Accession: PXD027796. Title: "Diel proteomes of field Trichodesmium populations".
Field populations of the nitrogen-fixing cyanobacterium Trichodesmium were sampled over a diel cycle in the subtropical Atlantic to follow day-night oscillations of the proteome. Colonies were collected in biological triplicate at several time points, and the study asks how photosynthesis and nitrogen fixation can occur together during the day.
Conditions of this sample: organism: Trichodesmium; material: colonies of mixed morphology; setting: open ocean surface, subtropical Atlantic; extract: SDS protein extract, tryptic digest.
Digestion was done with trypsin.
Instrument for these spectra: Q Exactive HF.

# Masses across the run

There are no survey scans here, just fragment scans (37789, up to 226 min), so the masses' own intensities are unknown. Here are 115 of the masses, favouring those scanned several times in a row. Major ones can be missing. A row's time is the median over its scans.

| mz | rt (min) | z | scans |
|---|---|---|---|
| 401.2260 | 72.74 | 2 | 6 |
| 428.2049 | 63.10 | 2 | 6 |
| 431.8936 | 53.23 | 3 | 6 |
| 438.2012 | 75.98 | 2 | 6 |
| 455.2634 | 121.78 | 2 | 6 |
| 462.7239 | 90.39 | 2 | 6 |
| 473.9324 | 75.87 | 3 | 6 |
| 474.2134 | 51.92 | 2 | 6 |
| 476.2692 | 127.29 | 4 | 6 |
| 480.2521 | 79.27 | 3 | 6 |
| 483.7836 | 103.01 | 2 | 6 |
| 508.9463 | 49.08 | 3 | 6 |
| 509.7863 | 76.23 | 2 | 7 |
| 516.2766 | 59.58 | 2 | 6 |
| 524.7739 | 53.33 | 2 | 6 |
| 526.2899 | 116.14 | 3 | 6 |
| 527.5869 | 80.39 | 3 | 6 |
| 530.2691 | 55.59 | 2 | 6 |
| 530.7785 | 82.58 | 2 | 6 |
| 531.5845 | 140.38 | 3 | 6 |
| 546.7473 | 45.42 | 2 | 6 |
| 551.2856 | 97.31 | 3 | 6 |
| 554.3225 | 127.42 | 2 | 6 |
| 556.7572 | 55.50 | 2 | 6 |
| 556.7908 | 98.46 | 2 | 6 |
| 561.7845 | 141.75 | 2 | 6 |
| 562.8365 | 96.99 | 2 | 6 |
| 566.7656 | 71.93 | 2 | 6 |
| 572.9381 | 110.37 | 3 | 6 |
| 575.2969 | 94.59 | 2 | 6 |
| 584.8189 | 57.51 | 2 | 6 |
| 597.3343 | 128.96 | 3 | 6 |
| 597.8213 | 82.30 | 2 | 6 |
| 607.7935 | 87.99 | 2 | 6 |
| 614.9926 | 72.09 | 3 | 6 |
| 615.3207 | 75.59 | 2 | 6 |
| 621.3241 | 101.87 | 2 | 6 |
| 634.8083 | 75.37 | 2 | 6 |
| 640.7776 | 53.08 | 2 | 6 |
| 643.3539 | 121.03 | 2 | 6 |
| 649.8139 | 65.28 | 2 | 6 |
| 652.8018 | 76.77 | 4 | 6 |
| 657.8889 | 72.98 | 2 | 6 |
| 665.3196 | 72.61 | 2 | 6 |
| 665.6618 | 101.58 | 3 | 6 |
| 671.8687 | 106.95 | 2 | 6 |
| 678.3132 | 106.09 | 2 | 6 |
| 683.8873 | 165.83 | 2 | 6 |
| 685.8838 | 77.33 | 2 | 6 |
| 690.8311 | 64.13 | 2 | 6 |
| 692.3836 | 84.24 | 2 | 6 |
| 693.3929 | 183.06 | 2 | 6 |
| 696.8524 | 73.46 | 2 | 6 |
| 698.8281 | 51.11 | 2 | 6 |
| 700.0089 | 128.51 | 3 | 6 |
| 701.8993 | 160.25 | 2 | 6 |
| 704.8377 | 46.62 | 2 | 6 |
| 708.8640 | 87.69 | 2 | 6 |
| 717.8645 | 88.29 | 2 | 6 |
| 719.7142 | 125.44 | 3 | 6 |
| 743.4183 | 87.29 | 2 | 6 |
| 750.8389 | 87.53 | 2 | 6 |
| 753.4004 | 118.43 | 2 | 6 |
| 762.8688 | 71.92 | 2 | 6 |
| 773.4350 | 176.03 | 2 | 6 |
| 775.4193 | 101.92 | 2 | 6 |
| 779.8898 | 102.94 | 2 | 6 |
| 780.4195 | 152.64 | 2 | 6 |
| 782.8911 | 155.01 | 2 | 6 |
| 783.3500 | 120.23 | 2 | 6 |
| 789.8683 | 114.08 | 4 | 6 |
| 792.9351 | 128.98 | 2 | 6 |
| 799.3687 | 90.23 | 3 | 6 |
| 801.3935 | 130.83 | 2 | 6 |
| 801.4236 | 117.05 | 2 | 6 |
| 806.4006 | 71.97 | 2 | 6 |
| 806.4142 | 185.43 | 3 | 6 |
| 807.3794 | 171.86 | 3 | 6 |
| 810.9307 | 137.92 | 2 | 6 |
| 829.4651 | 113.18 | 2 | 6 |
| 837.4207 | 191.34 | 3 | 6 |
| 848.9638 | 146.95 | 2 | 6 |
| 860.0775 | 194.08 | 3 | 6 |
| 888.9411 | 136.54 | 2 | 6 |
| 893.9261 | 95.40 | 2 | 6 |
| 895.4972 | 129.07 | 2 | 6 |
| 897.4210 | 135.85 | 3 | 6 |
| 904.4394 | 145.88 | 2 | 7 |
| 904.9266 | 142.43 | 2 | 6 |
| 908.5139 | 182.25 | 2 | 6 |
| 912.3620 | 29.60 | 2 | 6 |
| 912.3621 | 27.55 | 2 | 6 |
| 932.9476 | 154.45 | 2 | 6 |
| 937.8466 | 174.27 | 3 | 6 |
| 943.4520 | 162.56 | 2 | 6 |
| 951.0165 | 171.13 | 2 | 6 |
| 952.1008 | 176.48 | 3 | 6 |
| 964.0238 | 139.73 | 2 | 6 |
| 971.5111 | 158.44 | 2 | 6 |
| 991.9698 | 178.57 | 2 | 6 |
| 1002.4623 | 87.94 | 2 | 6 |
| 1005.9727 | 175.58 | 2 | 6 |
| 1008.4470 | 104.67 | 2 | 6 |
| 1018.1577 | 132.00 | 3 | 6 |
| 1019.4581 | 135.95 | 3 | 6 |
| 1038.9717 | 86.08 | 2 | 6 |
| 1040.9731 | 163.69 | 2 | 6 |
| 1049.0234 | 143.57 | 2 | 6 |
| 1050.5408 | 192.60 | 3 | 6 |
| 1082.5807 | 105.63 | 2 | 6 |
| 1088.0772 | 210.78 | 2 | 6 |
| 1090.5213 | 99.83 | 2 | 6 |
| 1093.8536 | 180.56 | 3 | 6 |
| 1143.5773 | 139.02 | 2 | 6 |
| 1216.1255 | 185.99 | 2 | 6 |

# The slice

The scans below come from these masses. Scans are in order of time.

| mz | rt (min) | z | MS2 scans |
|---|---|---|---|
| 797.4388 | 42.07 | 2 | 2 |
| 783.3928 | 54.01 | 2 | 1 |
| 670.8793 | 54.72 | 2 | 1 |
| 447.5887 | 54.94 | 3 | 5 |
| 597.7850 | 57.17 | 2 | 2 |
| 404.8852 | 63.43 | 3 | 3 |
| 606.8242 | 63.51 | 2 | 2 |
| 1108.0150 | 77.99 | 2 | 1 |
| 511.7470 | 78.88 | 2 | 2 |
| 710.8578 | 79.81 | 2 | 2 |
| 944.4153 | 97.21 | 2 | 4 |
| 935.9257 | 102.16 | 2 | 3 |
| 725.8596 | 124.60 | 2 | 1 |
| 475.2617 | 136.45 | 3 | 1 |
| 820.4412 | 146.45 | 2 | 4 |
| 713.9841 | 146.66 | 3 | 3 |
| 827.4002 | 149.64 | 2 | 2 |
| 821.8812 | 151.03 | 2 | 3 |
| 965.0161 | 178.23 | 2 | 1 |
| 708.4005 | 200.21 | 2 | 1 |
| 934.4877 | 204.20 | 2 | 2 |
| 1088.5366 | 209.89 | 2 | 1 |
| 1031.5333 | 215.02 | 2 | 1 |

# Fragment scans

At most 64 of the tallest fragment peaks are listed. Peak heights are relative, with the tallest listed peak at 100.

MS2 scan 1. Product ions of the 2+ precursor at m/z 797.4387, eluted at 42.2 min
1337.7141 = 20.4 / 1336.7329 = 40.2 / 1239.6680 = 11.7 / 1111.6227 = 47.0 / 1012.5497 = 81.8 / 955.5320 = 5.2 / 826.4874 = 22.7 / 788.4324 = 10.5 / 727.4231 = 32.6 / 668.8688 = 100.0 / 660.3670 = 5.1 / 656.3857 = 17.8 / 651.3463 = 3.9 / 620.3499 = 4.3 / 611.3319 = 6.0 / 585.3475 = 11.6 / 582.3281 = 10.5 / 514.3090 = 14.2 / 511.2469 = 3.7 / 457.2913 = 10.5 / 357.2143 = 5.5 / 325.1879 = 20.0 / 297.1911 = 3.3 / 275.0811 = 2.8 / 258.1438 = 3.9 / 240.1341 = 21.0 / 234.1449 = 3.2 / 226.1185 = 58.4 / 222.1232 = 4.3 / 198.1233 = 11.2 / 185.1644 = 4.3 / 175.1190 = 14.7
Matches:
- EKPQVGEVAAAGPGKR (0.99)
Annotation: 668.8688: y14^2, 1012.5497: y11, 226.1185: int PQ, 1111.6227: y12, 1336.7329: y14, 727.4231: y8, 826.4874: y9, 240.1341: b2-H2O, 325.1879: int PQV, 656.3857: y7, 175.1190: y1, 514.3090: y5, 1239.6680: y13, 585.3475: y6, 198.1233: int PQ-CO, 582.3281: b5, 457.2913: y4, 788.4324: parent-H2O^2, 611.3319: y13-H2O^2, 955.5320: y10, 660.3670: y14-NH3^2, 620.3499: y13^2, 258.1438: b2

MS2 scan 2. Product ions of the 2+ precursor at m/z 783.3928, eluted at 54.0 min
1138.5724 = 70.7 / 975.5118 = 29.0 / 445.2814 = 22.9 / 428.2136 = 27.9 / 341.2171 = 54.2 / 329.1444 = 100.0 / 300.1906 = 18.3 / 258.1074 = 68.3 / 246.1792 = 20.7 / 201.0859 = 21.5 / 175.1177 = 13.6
Matches:
- GAEAVYSEEGKAQVK (0.90)
Annotation: 329.1444: b4, 1138.5724: y10, 258.1074: b3, 975.5118: y9, 428.2136: b5, 445.2814: y4, 201.0859: int AE, 246.1792: y2

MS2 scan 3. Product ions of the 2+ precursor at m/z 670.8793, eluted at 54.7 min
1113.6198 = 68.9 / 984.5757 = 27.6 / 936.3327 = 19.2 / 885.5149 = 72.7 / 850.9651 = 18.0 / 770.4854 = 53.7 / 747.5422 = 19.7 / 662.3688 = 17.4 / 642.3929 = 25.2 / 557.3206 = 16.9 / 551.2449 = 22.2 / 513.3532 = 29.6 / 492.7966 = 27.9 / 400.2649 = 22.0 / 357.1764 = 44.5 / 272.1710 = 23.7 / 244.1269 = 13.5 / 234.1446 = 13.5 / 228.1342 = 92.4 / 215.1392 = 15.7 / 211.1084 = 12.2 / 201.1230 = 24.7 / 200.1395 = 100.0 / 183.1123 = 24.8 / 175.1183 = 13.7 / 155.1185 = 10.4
Matches:
- NLEVDKEIKPR (0.99)
Annotation: 200.1395: a2, 228.1342: b2, 885.5149: y7, 1113.6198: y9, 770.4854: y6, 357.1764: b3, 513.3532: y4, 492.7966: y8^2, 984.5757: y8, 642.3929: y5, 272.1710: y2, 400.2649: y3, 662.3688: parent-NH3^2, 557.3206: y9^2, 175.1183: y1, 244.1269: int DK, 211.1084: b2-NH3

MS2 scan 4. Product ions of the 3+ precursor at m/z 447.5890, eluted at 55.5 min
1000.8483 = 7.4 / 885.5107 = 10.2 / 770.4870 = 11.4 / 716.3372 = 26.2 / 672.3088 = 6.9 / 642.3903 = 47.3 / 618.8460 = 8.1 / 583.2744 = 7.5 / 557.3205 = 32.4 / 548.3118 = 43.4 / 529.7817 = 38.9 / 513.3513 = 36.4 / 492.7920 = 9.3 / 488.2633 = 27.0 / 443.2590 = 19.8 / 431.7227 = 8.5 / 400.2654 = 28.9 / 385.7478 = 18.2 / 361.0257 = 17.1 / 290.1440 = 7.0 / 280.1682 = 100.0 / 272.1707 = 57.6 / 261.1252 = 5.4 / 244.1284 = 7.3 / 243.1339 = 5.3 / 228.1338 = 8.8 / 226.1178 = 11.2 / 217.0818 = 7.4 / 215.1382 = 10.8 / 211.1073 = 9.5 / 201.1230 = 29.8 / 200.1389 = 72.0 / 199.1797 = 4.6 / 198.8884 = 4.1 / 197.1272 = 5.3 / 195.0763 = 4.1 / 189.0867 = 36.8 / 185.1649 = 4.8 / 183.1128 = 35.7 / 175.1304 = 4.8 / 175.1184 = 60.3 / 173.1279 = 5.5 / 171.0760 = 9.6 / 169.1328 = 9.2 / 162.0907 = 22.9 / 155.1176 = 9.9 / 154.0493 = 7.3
Same neutral mass as scan 3, at another charge. Recurring here: scan 3's y2, y3, y4, y5, y6, y7, y8^2 and y9^2.
Matches:
- NLEVDKEIKPR (0.99)
Annotation: 200.1389: a2, 175.1184: y1, 272.1707: y2, 642.3903: y5, 548.3118: y9-H2O^2, 513.3513: y4, 557.3205: y9^2, 400.2654: y3, 443.2590: y7^2, 385.7478: y6^2, 770.4870: y6, 215.1382: int LE-CO, 885.5107: y7, 211.1073: b2-NH3, 492.7920: y8^2, 228.1338: b2, 244.1284: int DK, 243.1339: int LE

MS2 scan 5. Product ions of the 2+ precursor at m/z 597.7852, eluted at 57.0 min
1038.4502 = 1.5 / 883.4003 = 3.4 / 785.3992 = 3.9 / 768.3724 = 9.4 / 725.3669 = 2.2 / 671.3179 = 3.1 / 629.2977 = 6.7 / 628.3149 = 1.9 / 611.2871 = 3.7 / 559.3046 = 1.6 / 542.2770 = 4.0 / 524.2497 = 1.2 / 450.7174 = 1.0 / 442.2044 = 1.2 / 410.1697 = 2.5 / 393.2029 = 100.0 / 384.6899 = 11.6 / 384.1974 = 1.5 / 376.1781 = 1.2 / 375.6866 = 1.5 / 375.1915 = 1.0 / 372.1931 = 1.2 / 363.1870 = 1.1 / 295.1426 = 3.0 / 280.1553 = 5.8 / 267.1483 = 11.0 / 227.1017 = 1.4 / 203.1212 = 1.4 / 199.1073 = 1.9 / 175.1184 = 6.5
Matches:
- FFDPENNRR (0.95)
Annotation: 393.2029: y6^2, 384.6899: y6-NH3^2, 267.1483: a2, 768.3724: y6-NH3, 175.1184: y1, 280.1553: y4^2, 542.2770: y4-NH3, 785.3992: y6, 611.2871: int PENNR, 883.4003: y7-NH3, 671.3179: y5-NH3, 295.1426: b2, 410.1697: b3, 199.1073: int PE-CO, 559.3046: y4, 384.1974: y6-H2O^2, 227.1017: int PE, 524.2497: y8^2, 442.2044: y7-NH3^2, 450.7174: y7^2

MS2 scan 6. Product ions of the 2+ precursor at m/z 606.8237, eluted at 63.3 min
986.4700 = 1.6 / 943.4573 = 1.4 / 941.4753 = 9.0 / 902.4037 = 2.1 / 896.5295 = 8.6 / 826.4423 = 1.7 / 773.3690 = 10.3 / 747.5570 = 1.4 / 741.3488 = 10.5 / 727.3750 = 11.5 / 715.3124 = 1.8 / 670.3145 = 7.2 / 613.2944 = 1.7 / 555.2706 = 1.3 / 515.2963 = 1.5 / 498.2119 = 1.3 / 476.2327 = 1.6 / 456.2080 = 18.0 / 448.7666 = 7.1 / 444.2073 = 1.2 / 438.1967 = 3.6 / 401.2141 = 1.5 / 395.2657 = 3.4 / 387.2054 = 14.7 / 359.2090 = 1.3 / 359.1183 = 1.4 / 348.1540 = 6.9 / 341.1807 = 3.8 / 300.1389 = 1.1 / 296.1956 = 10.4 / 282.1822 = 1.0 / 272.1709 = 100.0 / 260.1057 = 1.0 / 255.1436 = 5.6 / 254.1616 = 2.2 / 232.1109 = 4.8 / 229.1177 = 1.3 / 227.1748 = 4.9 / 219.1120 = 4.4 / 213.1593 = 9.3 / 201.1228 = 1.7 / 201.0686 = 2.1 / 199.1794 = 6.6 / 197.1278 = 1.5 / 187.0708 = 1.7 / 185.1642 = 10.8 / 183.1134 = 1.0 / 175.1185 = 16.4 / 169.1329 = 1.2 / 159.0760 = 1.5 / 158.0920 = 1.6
Matches:
- ILC[+57.0215]VPDKDPR (0.99)
Annotation: 272.1709: y2, 456.2080: int PDKD, 175.1185: y1, 387.2054: b3, 727.3750: y6, 941.4753: b8, 199.1794: a2, 255.1436: y2-NH3, 227.1748: b2, 232.1109: int C[+57.0215]V-CO, 341.1807: int PDK, 254.1616: y2-H2O, 613.2944: y5-NH3, 826.4423: b7, 986.4700: y8, 158.0920: y1-NH3, 515.2963: y4, 197.1278: int VP, 359.2090: a3, 169.1329: int VP-CO, 260.1057: int C[+57.0215]V

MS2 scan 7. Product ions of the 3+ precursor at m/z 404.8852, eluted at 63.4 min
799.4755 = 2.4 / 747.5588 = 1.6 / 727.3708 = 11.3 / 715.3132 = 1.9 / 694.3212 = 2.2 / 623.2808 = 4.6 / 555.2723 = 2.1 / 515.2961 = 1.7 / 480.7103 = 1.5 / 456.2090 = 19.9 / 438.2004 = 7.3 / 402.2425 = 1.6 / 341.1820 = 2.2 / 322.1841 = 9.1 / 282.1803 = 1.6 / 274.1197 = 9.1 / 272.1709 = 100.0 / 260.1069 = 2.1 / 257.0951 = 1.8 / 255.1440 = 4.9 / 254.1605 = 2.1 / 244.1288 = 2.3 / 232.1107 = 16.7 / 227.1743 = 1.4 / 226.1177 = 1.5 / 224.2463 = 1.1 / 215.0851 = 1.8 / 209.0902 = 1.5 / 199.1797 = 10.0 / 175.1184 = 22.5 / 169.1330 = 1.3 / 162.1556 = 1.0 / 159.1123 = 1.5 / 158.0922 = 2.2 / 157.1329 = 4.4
The same neutral mass as scan 6, at another charge and at about the same time. Shared peaks include scan 6's b2, y1, y2, y4 and y6.
Matches:
- ILC[+57.0215]VPDKDPR (0.98)
Annotation: 272.1709: y2, 175.1184: y1, 456.2090: int PDKD, 232.1107: int C[+57.0215]V-CO, 727.3708: y6, 199.1797: a2, 274.1197: int LC[+57.0215], 255.1440: y2-NH3, 244.1288: int DK, 341.1820: int PDK, 158.0922: y1-NH3, 254.1605: y2-H2O, 260.1069: int C[+57.0215]V, 515.2961: y4, 227.1743: b2

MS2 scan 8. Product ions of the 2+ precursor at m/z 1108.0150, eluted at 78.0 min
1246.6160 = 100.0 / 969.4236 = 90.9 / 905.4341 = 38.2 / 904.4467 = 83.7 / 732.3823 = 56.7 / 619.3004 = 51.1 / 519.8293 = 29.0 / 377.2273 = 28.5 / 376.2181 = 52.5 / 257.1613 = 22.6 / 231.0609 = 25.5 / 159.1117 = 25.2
Matches:
- SVDDAESHKGWVGDINETQK (0.90)
Annotation: 1246.6160: y11, 969.4236: b9, 904.4467: y8, 732.3823: y6, 376.2181: y3, 619.3004: y5, 231.0609: int DD, 159.1117: a2, 257.1613: y2-H2O

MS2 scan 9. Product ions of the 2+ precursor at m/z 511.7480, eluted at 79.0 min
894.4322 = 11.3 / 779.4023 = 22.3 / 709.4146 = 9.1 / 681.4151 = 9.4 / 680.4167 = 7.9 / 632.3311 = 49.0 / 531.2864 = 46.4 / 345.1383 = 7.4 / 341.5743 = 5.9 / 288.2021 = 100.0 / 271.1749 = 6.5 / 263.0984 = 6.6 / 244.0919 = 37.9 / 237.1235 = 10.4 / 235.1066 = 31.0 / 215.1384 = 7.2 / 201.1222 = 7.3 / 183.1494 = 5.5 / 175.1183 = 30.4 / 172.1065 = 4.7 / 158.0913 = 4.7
Matches:
- GADFTGADLR (0.99)
Annotation: 288.2021: y2, 632.3311: y6, 531.2864: y5, 244.0919: b3, 175.1183: y1, 779.4023: y7, 894.4322: y8, 345.1383: int TGAD, 271.1749: y2-NH3, 158.0913: y1-NH3

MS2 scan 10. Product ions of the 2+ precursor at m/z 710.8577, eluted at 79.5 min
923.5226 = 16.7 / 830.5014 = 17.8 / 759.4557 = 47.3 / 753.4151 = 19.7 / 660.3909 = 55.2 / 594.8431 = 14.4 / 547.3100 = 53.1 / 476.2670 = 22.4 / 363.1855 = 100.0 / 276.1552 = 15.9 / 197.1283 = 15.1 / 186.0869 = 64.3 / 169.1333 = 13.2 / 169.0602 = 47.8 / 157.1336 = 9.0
Matches:
- GQNGSM[+15.9949]AVLAISEK (0.99)
Annotation: 363.1855: y3, 186.0869: b2, 660.3909: y6, 547.3100: y5, 169.0602: b2-NH3, 759.4557: y7, 476.2670: y4, 830.5014: y8, 276.1552: y2

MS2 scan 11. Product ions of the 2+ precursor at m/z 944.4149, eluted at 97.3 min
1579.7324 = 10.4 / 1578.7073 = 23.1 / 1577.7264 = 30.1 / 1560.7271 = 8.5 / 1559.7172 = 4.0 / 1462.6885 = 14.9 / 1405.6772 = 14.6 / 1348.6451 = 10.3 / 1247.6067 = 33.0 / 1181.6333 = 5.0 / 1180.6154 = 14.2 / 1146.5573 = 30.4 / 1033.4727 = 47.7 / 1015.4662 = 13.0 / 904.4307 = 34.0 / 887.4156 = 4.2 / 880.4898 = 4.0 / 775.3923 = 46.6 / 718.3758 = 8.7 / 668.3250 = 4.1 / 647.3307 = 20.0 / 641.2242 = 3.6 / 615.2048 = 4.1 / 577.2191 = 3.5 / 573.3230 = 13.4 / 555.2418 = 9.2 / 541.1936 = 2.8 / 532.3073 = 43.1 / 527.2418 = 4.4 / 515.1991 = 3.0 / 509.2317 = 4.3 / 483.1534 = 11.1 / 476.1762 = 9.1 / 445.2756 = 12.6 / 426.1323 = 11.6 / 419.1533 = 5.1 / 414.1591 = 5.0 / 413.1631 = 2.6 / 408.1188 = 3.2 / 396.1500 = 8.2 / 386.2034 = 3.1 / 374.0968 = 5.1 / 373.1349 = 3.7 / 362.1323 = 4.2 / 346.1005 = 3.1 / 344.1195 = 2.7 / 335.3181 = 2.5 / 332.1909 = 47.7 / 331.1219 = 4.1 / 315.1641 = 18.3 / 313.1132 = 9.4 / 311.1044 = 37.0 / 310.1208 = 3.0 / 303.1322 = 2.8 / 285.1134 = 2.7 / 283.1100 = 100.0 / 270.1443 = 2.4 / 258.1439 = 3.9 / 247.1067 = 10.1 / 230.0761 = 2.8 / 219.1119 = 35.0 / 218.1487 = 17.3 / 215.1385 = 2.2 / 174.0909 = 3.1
Matches:
- M[+15.9949]YN[+0.9840]GGTTLEEAGDSINAK (0.95)
Annotation: 283.1100: a2, 1033.4727: y10, 332.1909: y3, 775.3923: y8, 532.3073: y5, 311.1044: b2, 904.4307: y9, 1247.6067: y12, 1146.5573: y11, 1577.7264: y16, 647.3307: y6, 315.1641: y3-NH3, 218.1487: y2, 1462.6885: y15, 1405.6772: y14, 1015.4662: y10-H2O, 445.2756: y4, 426.1323: b3, 483.1534: b4, 1348.6451: y13, 247.1067: b2-CH4SO, 476.1762: b5-CH4SO, 419.1533: b4-CH4SO, 362.1323: b3-CH4SO, 887.4156: y9-NH3, 331.1219: int N[+0.9840]GGT, 1559.7172: y16-H2O, 373.1349: int EAGD, 641.2242: b6, 577.2191: b6-CH4SO, 408.1188: b3-H2O, 386.2034: int SINA, 230.0761: int N[+0.9840]GG, 215.1385: int TL

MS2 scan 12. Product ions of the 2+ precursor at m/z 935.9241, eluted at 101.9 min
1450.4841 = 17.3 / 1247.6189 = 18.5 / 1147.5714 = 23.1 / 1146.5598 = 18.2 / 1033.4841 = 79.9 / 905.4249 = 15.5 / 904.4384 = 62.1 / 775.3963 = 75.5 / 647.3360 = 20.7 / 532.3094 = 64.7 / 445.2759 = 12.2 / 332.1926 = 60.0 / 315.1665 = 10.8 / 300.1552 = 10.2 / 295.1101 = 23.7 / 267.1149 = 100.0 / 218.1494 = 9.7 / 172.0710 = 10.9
Relative to scan 11, the neutral mass is about 16.98 Da lighter. The peaks in common include scan 11's y4, y5, y6, y8, y9, y10, y11 and y12.
Matches:
- MYNGGTTLEEAGDSINAK (0.99)
Annotation: 267.1149: a2, 1033.4841: y10, 775.3963: y8, 532.3094: y5, 904.4384: y9, 332.1926: y3, 295.1101: b2, 1147.5714: y11 iso1, 647.3360: y6, 1247.6189: y12, 1146.5598: y11, 445.2759: y4, 172.0710: int NG, 315.1665: y3-NH3, 218.1494: y2

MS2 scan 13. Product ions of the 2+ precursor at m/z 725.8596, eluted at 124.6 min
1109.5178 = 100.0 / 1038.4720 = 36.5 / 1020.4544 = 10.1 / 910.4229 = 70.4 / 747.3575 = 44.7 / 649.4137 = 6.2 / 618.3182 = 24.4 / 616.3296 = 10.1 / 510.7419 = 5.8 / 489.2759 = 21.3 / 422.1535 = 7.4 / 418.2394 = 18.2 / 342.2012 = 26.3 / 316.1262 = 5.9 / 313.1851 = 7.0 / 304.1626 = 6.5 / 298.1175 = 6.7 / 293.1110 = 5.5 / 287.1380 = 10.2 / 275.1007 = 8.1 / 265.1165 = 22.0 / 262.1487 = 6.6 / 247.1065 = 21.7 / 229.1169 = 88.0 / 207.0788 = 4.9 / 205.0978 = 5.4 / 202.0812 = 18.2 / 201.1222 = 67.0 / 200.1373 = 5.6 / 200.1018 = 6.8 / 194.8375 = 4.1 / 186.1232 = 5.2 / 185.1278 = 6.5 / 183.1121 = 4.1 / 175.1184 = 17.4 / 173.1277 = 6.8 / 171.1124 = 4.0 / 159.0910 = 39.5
Matches:
- DLIAQYEEAGVSR (0.99)
Annotation: 1109.5178: y10, 229.1169: b2, 910.4229: y8, 201.1222: a2, 747.3575: y7, 1038.4720: y9, 342.2012: b3, 618.3182: y6, 265.1165: int YE-CO, 489.2759: y5, 418.2394: y4, 175.1184: y1, 275.1007: int YE-H2O, 422.1535: int YEE, 313.1851: int IAQ, 200.1018: int AQ, 262.1487: y2, 185.1278: int IA, 510.7419: y9-H2O^2, 293.1110: int YE

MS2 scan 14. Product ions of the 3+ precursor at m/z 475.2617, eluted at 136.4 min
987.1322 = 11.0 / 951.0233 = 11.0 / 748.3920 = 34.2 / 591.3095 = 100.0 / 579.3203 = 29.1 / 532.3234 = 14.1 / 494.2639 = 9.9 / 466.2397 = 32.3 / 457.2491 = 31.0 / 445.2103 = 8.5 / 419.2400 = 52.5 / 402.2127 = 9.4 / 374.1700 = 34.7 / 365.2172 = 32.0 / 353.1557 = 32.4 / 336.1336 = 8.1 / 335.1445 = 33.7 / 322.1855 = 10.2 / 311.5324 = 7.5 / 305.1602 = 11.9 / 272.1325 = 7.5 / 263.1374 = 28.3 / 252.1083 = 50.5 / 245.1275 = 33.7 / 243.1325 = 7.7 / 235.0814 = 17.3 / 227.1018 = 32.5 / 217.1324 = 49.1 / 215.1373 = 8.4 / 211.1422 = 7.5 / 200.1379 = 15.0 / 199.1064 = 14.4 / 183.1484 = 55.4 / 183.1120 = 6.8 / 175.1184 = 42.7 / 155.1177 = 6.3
Matches:
- NHTLLPSELPFR (0.99)
Annotation: 183.1484: int LP-CO, 419.2400: y3, 252.1083: b2, 217.1324: int PF-CO, 175.1184: y1, 748.3920: y6, 245.1275: int PF, 335.1445: b3-H2O, 353.1557: b3, 466.2397: b4, 579.3203: b5, 235.0814: b2-NH3, 532.3234: y4, 305.1602: y2-NH3, 322.1855: y2, 494.2639: b9-H2O^2, 402.2127: y3-NH3, 215.1373: int TL, 336.1336: b3-NH3, 243.1325: int EL, 211.1422: int LP

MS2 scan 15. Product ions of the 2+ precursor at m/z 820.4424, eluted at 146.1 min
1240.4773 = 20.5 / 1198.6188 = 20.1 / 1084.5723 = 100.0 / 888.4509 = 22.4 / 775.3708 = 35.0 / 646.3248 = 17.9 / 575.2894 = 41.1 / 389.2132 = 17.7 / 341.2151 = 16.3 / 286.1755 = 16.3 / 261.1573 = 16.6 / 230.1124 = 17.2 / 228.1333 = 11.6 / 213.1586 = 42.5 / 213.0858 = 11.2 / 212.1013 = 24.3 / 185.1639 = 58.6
Matches:
- IVQTNPVLEAWGNAK (0.99)
Annotation: 1084.5723: y10, 185.1639: a2, 213.1586: b2, 575.2894: y5, 775.3708: y7, 212.1013: int NP, 888.4509: y8, 1198.6188: y11, 646.3248: y6, 389.2132: y4, 230.1124: int QT, 341.2151: b3, 228.1333: int VQ

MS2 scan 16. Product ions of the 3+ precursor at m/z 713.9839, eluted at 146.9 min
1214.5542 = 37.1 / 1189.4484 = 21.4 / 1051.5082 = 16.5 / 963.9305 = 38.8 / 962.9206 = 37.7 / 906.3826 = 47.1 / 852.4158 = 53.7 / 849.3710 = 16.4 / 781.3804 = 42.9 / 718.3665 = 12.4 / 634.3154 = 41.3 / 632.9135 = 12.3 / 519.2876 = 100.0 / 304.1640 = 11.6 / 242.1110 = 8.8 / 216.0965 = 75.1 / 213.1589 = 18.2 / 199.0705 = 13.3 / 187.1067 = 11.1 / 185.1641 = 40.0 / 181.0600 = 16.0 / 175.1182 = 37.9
Matches:
- SQIDESSFTDGVAFDGSSIR, carrying a sodium ion in place of a proton (+21.982 Da) at an undetermined site (0.40)
Annotation: 519.2876: y5, 216.0965: b2, 852.4158: y8, 906.3826: y17^2, 781.3804: y7, 634.3154: y6, 175.1182: y1, 962.9206: y18^2, 1189.4484: b11, 199.0705: b2-NH3

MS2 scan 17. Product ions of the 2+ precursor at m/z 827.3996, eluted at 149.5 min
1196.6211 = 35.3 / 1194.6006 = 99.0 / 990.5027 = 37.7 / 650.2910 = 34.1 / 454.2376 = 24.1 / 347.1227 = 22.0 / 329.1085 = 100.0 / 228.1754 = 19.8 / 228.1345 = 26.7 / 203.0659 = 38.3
Matches:
- DSGSIGFINLTDETGK (0.90)
Annotation: 329.1085: b4-H2O, 1194.6006: y11, 203.0659: b2, 990.5027: y9, 650.2910: y6, 228.1345: int IN, 347.1227: b4

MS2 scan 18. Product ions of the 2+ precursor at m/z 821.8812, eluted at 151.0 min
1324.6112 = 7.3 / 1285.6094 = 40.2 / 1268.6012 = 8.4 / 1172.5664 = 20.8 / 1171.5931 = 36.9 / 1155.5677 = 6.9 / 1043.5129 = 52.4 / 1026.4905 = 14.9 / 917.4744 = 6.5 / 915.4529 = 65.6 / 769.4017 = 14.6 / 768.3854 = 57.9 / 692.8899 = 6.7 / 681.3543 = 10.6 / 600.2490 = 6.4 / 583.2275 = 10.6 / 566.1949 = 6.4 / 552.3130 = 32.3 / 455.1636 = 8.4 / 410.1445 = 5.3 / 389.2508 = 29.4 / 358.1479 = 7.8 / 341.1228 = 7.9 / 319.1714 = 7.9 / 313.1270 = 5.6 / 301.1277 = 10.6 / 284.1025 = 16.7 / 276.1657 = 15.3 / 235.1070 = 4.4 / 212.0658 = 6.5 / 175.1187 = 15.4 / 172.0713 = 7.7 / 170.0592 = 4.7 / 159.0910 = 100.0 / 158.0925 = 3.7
Matches: unknown

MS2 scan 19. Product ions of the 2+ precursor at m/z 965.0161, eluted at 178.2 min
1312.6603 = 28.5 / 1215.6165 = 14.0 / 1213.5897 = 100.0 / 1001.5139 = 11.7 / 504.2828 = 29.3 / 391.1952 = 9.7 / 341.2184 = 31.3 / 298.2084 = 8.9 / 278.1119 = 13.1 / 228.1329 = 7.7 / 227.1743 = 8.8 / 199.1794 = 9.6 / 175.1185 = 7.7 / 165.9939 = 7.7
Matches:
- LLNYIVPDFVHVTEGGR (0.90)
Annotation: 1213.5897: y11, 341.2184: b3, 504.2828: b4, 1312.6603: y12, 278.1119: int NY, 1001.5139: y9, 391.1952: int LNY, 199.1794: a2, 227.1743: b2, 175.1185: y1, 228.1329: int LN

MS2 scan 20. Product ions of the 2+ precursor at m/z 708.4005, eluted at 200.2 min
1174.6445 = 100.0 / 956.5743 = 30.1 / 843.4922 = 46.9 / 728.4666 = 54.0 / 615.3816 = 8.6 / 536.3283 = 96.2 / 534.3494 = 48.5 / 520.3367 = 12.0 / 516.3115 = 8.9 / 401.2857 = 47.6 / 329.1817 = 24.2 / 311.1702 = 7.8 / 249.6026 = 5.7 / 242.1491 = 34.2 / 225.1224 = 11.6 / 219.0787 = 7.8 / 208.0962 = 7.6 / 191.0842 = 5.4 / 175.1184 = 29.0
Matches:
- IQSMLDIVDLIR (0.99)
Annotation: 1174.6445: y10, 728.4666: y6, 401.2857: y3, 843.4922: y7, 242.1491: b2, 956.5743: y8, 175.1184: y1, 329.1817: b3, 225.1224: b2-NH3, 516.3115: y4, 615.3816: y5, 219.0787: int SM, 311.1702: b3-H2O, 191.0842: int SM-CO

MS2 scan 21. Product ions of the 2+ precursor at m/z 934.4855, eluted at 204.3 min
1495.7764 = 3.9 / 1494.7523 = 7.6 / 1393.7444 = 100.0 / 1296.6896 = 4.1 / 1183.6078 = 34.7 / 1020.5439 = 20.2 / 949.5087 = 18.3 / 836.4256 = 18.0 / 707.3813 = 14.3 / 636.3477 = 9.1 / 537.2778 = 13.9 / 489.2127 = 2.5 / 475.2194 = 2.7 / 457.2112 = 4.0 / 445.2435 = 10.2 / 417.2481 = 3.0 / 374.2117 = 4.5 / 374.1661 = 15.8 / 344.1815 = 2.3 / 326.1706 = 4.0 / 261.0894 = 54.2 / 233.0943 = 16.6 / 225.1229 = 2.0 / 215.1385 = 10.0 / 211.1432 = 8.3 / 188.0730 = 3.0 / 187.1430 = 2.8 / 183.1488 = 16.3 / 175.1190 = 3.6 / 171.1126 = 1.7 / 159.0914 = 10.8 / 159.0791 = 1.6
Matches:
- MELTPIYAIEAVGSFAR (0.99)
Annotation: 1393.7444: y13, 261.0894: b2, 1183.6078: y11, 1020.5439: y10, 949.5087: y9, 836.4256: y8, 233.0943: a2, 183.1488: int PI-CO, 707.3813: y7, 537.2778: y5, 445.2435: int PIYA, 215.1385: int LT, 636.3477: y6, 211.1432: int PI, 1296.6896: y12, 326.1706: int ELT-H2O, 457.2112: b4-H2O, 175.1190: y1, 187.1430: int LT-CO, 475.2194: b4, 344.1815: int ELT, 171.1126: int AV

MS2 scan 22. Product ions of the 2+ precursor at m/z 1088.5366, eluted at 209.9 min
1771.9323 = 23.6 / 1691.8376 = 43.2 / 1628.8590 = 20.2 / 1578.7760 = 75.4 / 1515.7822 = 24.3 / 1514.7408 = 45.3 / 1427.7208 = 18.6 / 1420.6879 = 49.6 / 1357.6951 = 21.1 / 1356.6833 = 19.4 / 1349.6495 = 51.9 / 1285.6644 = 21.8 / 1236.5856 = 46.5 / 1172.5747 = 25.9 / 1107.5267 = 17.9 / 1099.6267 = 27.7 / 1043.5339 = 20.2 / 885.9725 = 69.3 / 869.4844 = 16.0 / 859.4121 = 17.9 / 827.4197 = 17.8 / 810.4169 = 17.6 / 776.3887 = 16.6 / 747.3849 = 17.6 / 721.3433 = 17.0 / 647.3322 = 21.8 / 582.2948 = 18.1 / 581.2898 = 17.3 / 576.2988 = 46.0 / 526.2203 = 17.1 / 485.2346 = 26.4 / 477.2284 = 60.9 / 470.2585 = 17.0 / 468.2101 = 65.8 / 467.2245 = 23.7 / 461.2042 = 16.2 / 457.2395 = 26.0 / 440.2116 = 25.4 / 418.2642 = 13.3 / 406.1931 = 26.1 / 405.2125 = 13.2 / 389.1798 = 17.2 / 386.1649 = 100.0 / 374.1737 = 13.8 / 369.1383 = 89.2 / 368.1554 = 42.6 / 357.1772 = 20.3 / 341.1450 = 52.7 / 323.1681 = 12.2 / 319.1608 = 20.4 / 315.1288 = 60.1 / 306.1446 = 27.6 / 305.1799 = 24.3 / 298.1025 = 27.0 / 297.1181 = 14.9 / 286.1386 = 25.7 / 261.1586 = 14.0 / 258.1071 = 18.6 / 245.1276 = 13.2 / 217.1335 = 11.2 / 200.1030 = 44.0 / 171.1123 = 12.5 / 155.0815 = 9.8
Matches:
- QADAVLSAALEAIM[+15.9949]EAVASGDK (0.90)
Annotation: 386.1649: b4, 369.1383: b4-NH3, 1578.7760: y16, 468.2101: b5-NH3, 477.2284: y5, 315.1288: b3, 1349.6495: y13, 1420.6879: y14, 1236.5856: y12, 576.2988: y6, 200.1030: b2, 1691.8376: y17, 368.1554: b4-H2O, 298.1025: b3-NH3, 485.2346: b5, 406.1931: y4, 457.2395: a5, 1172.5747: y12-CH4SO, 286.1386: int DAV, 467.2245: b5-H2O, 1285.6644: y13-CH4SO, 647.3322: y7, 319.1608: y3, 357.1772: int ADAV, 1043.5339: y11-CH4SO, 258.1071: int ADA, 1107.5267: y11, 859.4121: y9-CH4SO, 827.4197: b9, 581.2898: b6-NH3, 776.3887: y8, 461.2042: int EAIM[+15.9949], 297.1181: b3-H2O, 171.1123: int AV

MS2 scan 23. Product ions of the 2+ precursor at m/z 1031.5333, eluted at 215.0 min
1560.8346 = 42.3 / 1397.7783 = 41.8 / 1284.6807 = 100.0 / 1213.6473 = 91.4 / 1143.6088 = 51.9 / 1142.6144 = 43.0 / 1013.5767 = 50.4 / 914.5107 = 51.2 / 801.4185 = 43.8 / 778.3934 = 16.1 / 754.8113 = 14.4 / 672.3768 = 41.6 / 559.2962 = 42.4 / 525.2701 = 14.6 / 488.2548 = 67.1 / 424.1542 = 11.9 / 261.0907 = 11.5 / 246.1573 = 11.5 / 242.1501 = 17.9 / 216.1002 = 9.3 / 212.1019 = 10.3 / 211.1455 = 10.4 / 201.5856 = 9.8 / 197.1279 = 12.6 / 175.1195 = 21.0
Matches:
- AAVMEYLAAEVLELAGNAAR (0.99)
Annotation: 1284.6807: y13, 1213.6473: y12, 488.2548: y5, 1143.6088: y11 iso1, 914.5107: y9, 1013.5767: y10, 801.4185: y8, 1142.6144: y11, 559.2962: y6, 1560.8346: y15, 1397.7783: y14, 672.3768: y7, 175.1195: y1, 242.1501: b3, 778.3934: b7, 424.1542: int MEY, 261.0907: int ME, 246.1573: y2

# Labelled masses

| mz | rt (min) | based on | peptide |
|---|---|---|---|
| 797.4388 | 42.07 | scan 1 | EKPQVGEVAAAGPGKR |
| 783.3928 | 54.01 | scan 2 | GAEAVYSEEGKAQVK |
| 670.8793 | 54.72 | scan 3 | NLEVDKEIKPR |
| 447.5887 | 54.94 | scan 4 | NLEVDKEIKPR |
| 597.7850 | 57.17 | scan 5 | FFDPENNRR |
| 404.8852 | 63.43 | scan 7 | ILC[+57.0215]VPDKDPR |
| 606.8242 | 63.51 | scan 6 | ILC[+57.0215]VPDKDPR |
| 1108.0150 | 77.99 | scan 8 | SVDDAESHKGWVGDINETQK |
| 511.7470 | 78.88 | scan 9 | GADFTGADLR |
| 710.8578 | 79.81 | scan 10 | GQNGSM[+15.9949]AVLAISEK |
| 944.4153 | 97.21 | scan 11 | M[+15.9949]YN[+0.9840]GGTTLEEAGDSINAK |
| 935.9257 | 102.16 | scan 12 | MYNGGTTLEEAGDSINAK |
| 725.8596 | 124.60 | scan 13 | DLIAQYEEAGVSR |
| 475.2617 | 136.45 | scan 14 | NHTLLPSELPFR |
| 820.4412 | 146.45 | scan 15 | IVQTNPVLEAWGNAK |
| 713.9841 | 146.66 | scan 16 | SQIDESSFTDGVAFDGSSIR with a sodium ion in place of a proton (+21.982 Da); the site is not settled (only a guess) |
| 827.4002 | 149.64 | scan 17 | DSGSIGFINLTDETGK |
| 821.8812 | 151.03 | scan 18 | unassigned |
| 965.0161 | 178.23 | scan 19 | LLNYIVPDFVHVTEGGR |
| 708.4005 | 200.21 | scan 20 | IQSMLDIVDLIR |
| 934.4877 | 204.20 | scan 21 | MELTPIYAIEAVGSFAR |
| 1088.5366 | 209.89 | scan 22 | QADAVLSAALEAIM[+15.9949]EAVASGDK |
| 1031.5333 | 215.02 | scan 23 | AAVMEYLAAEVLELAGNAAR |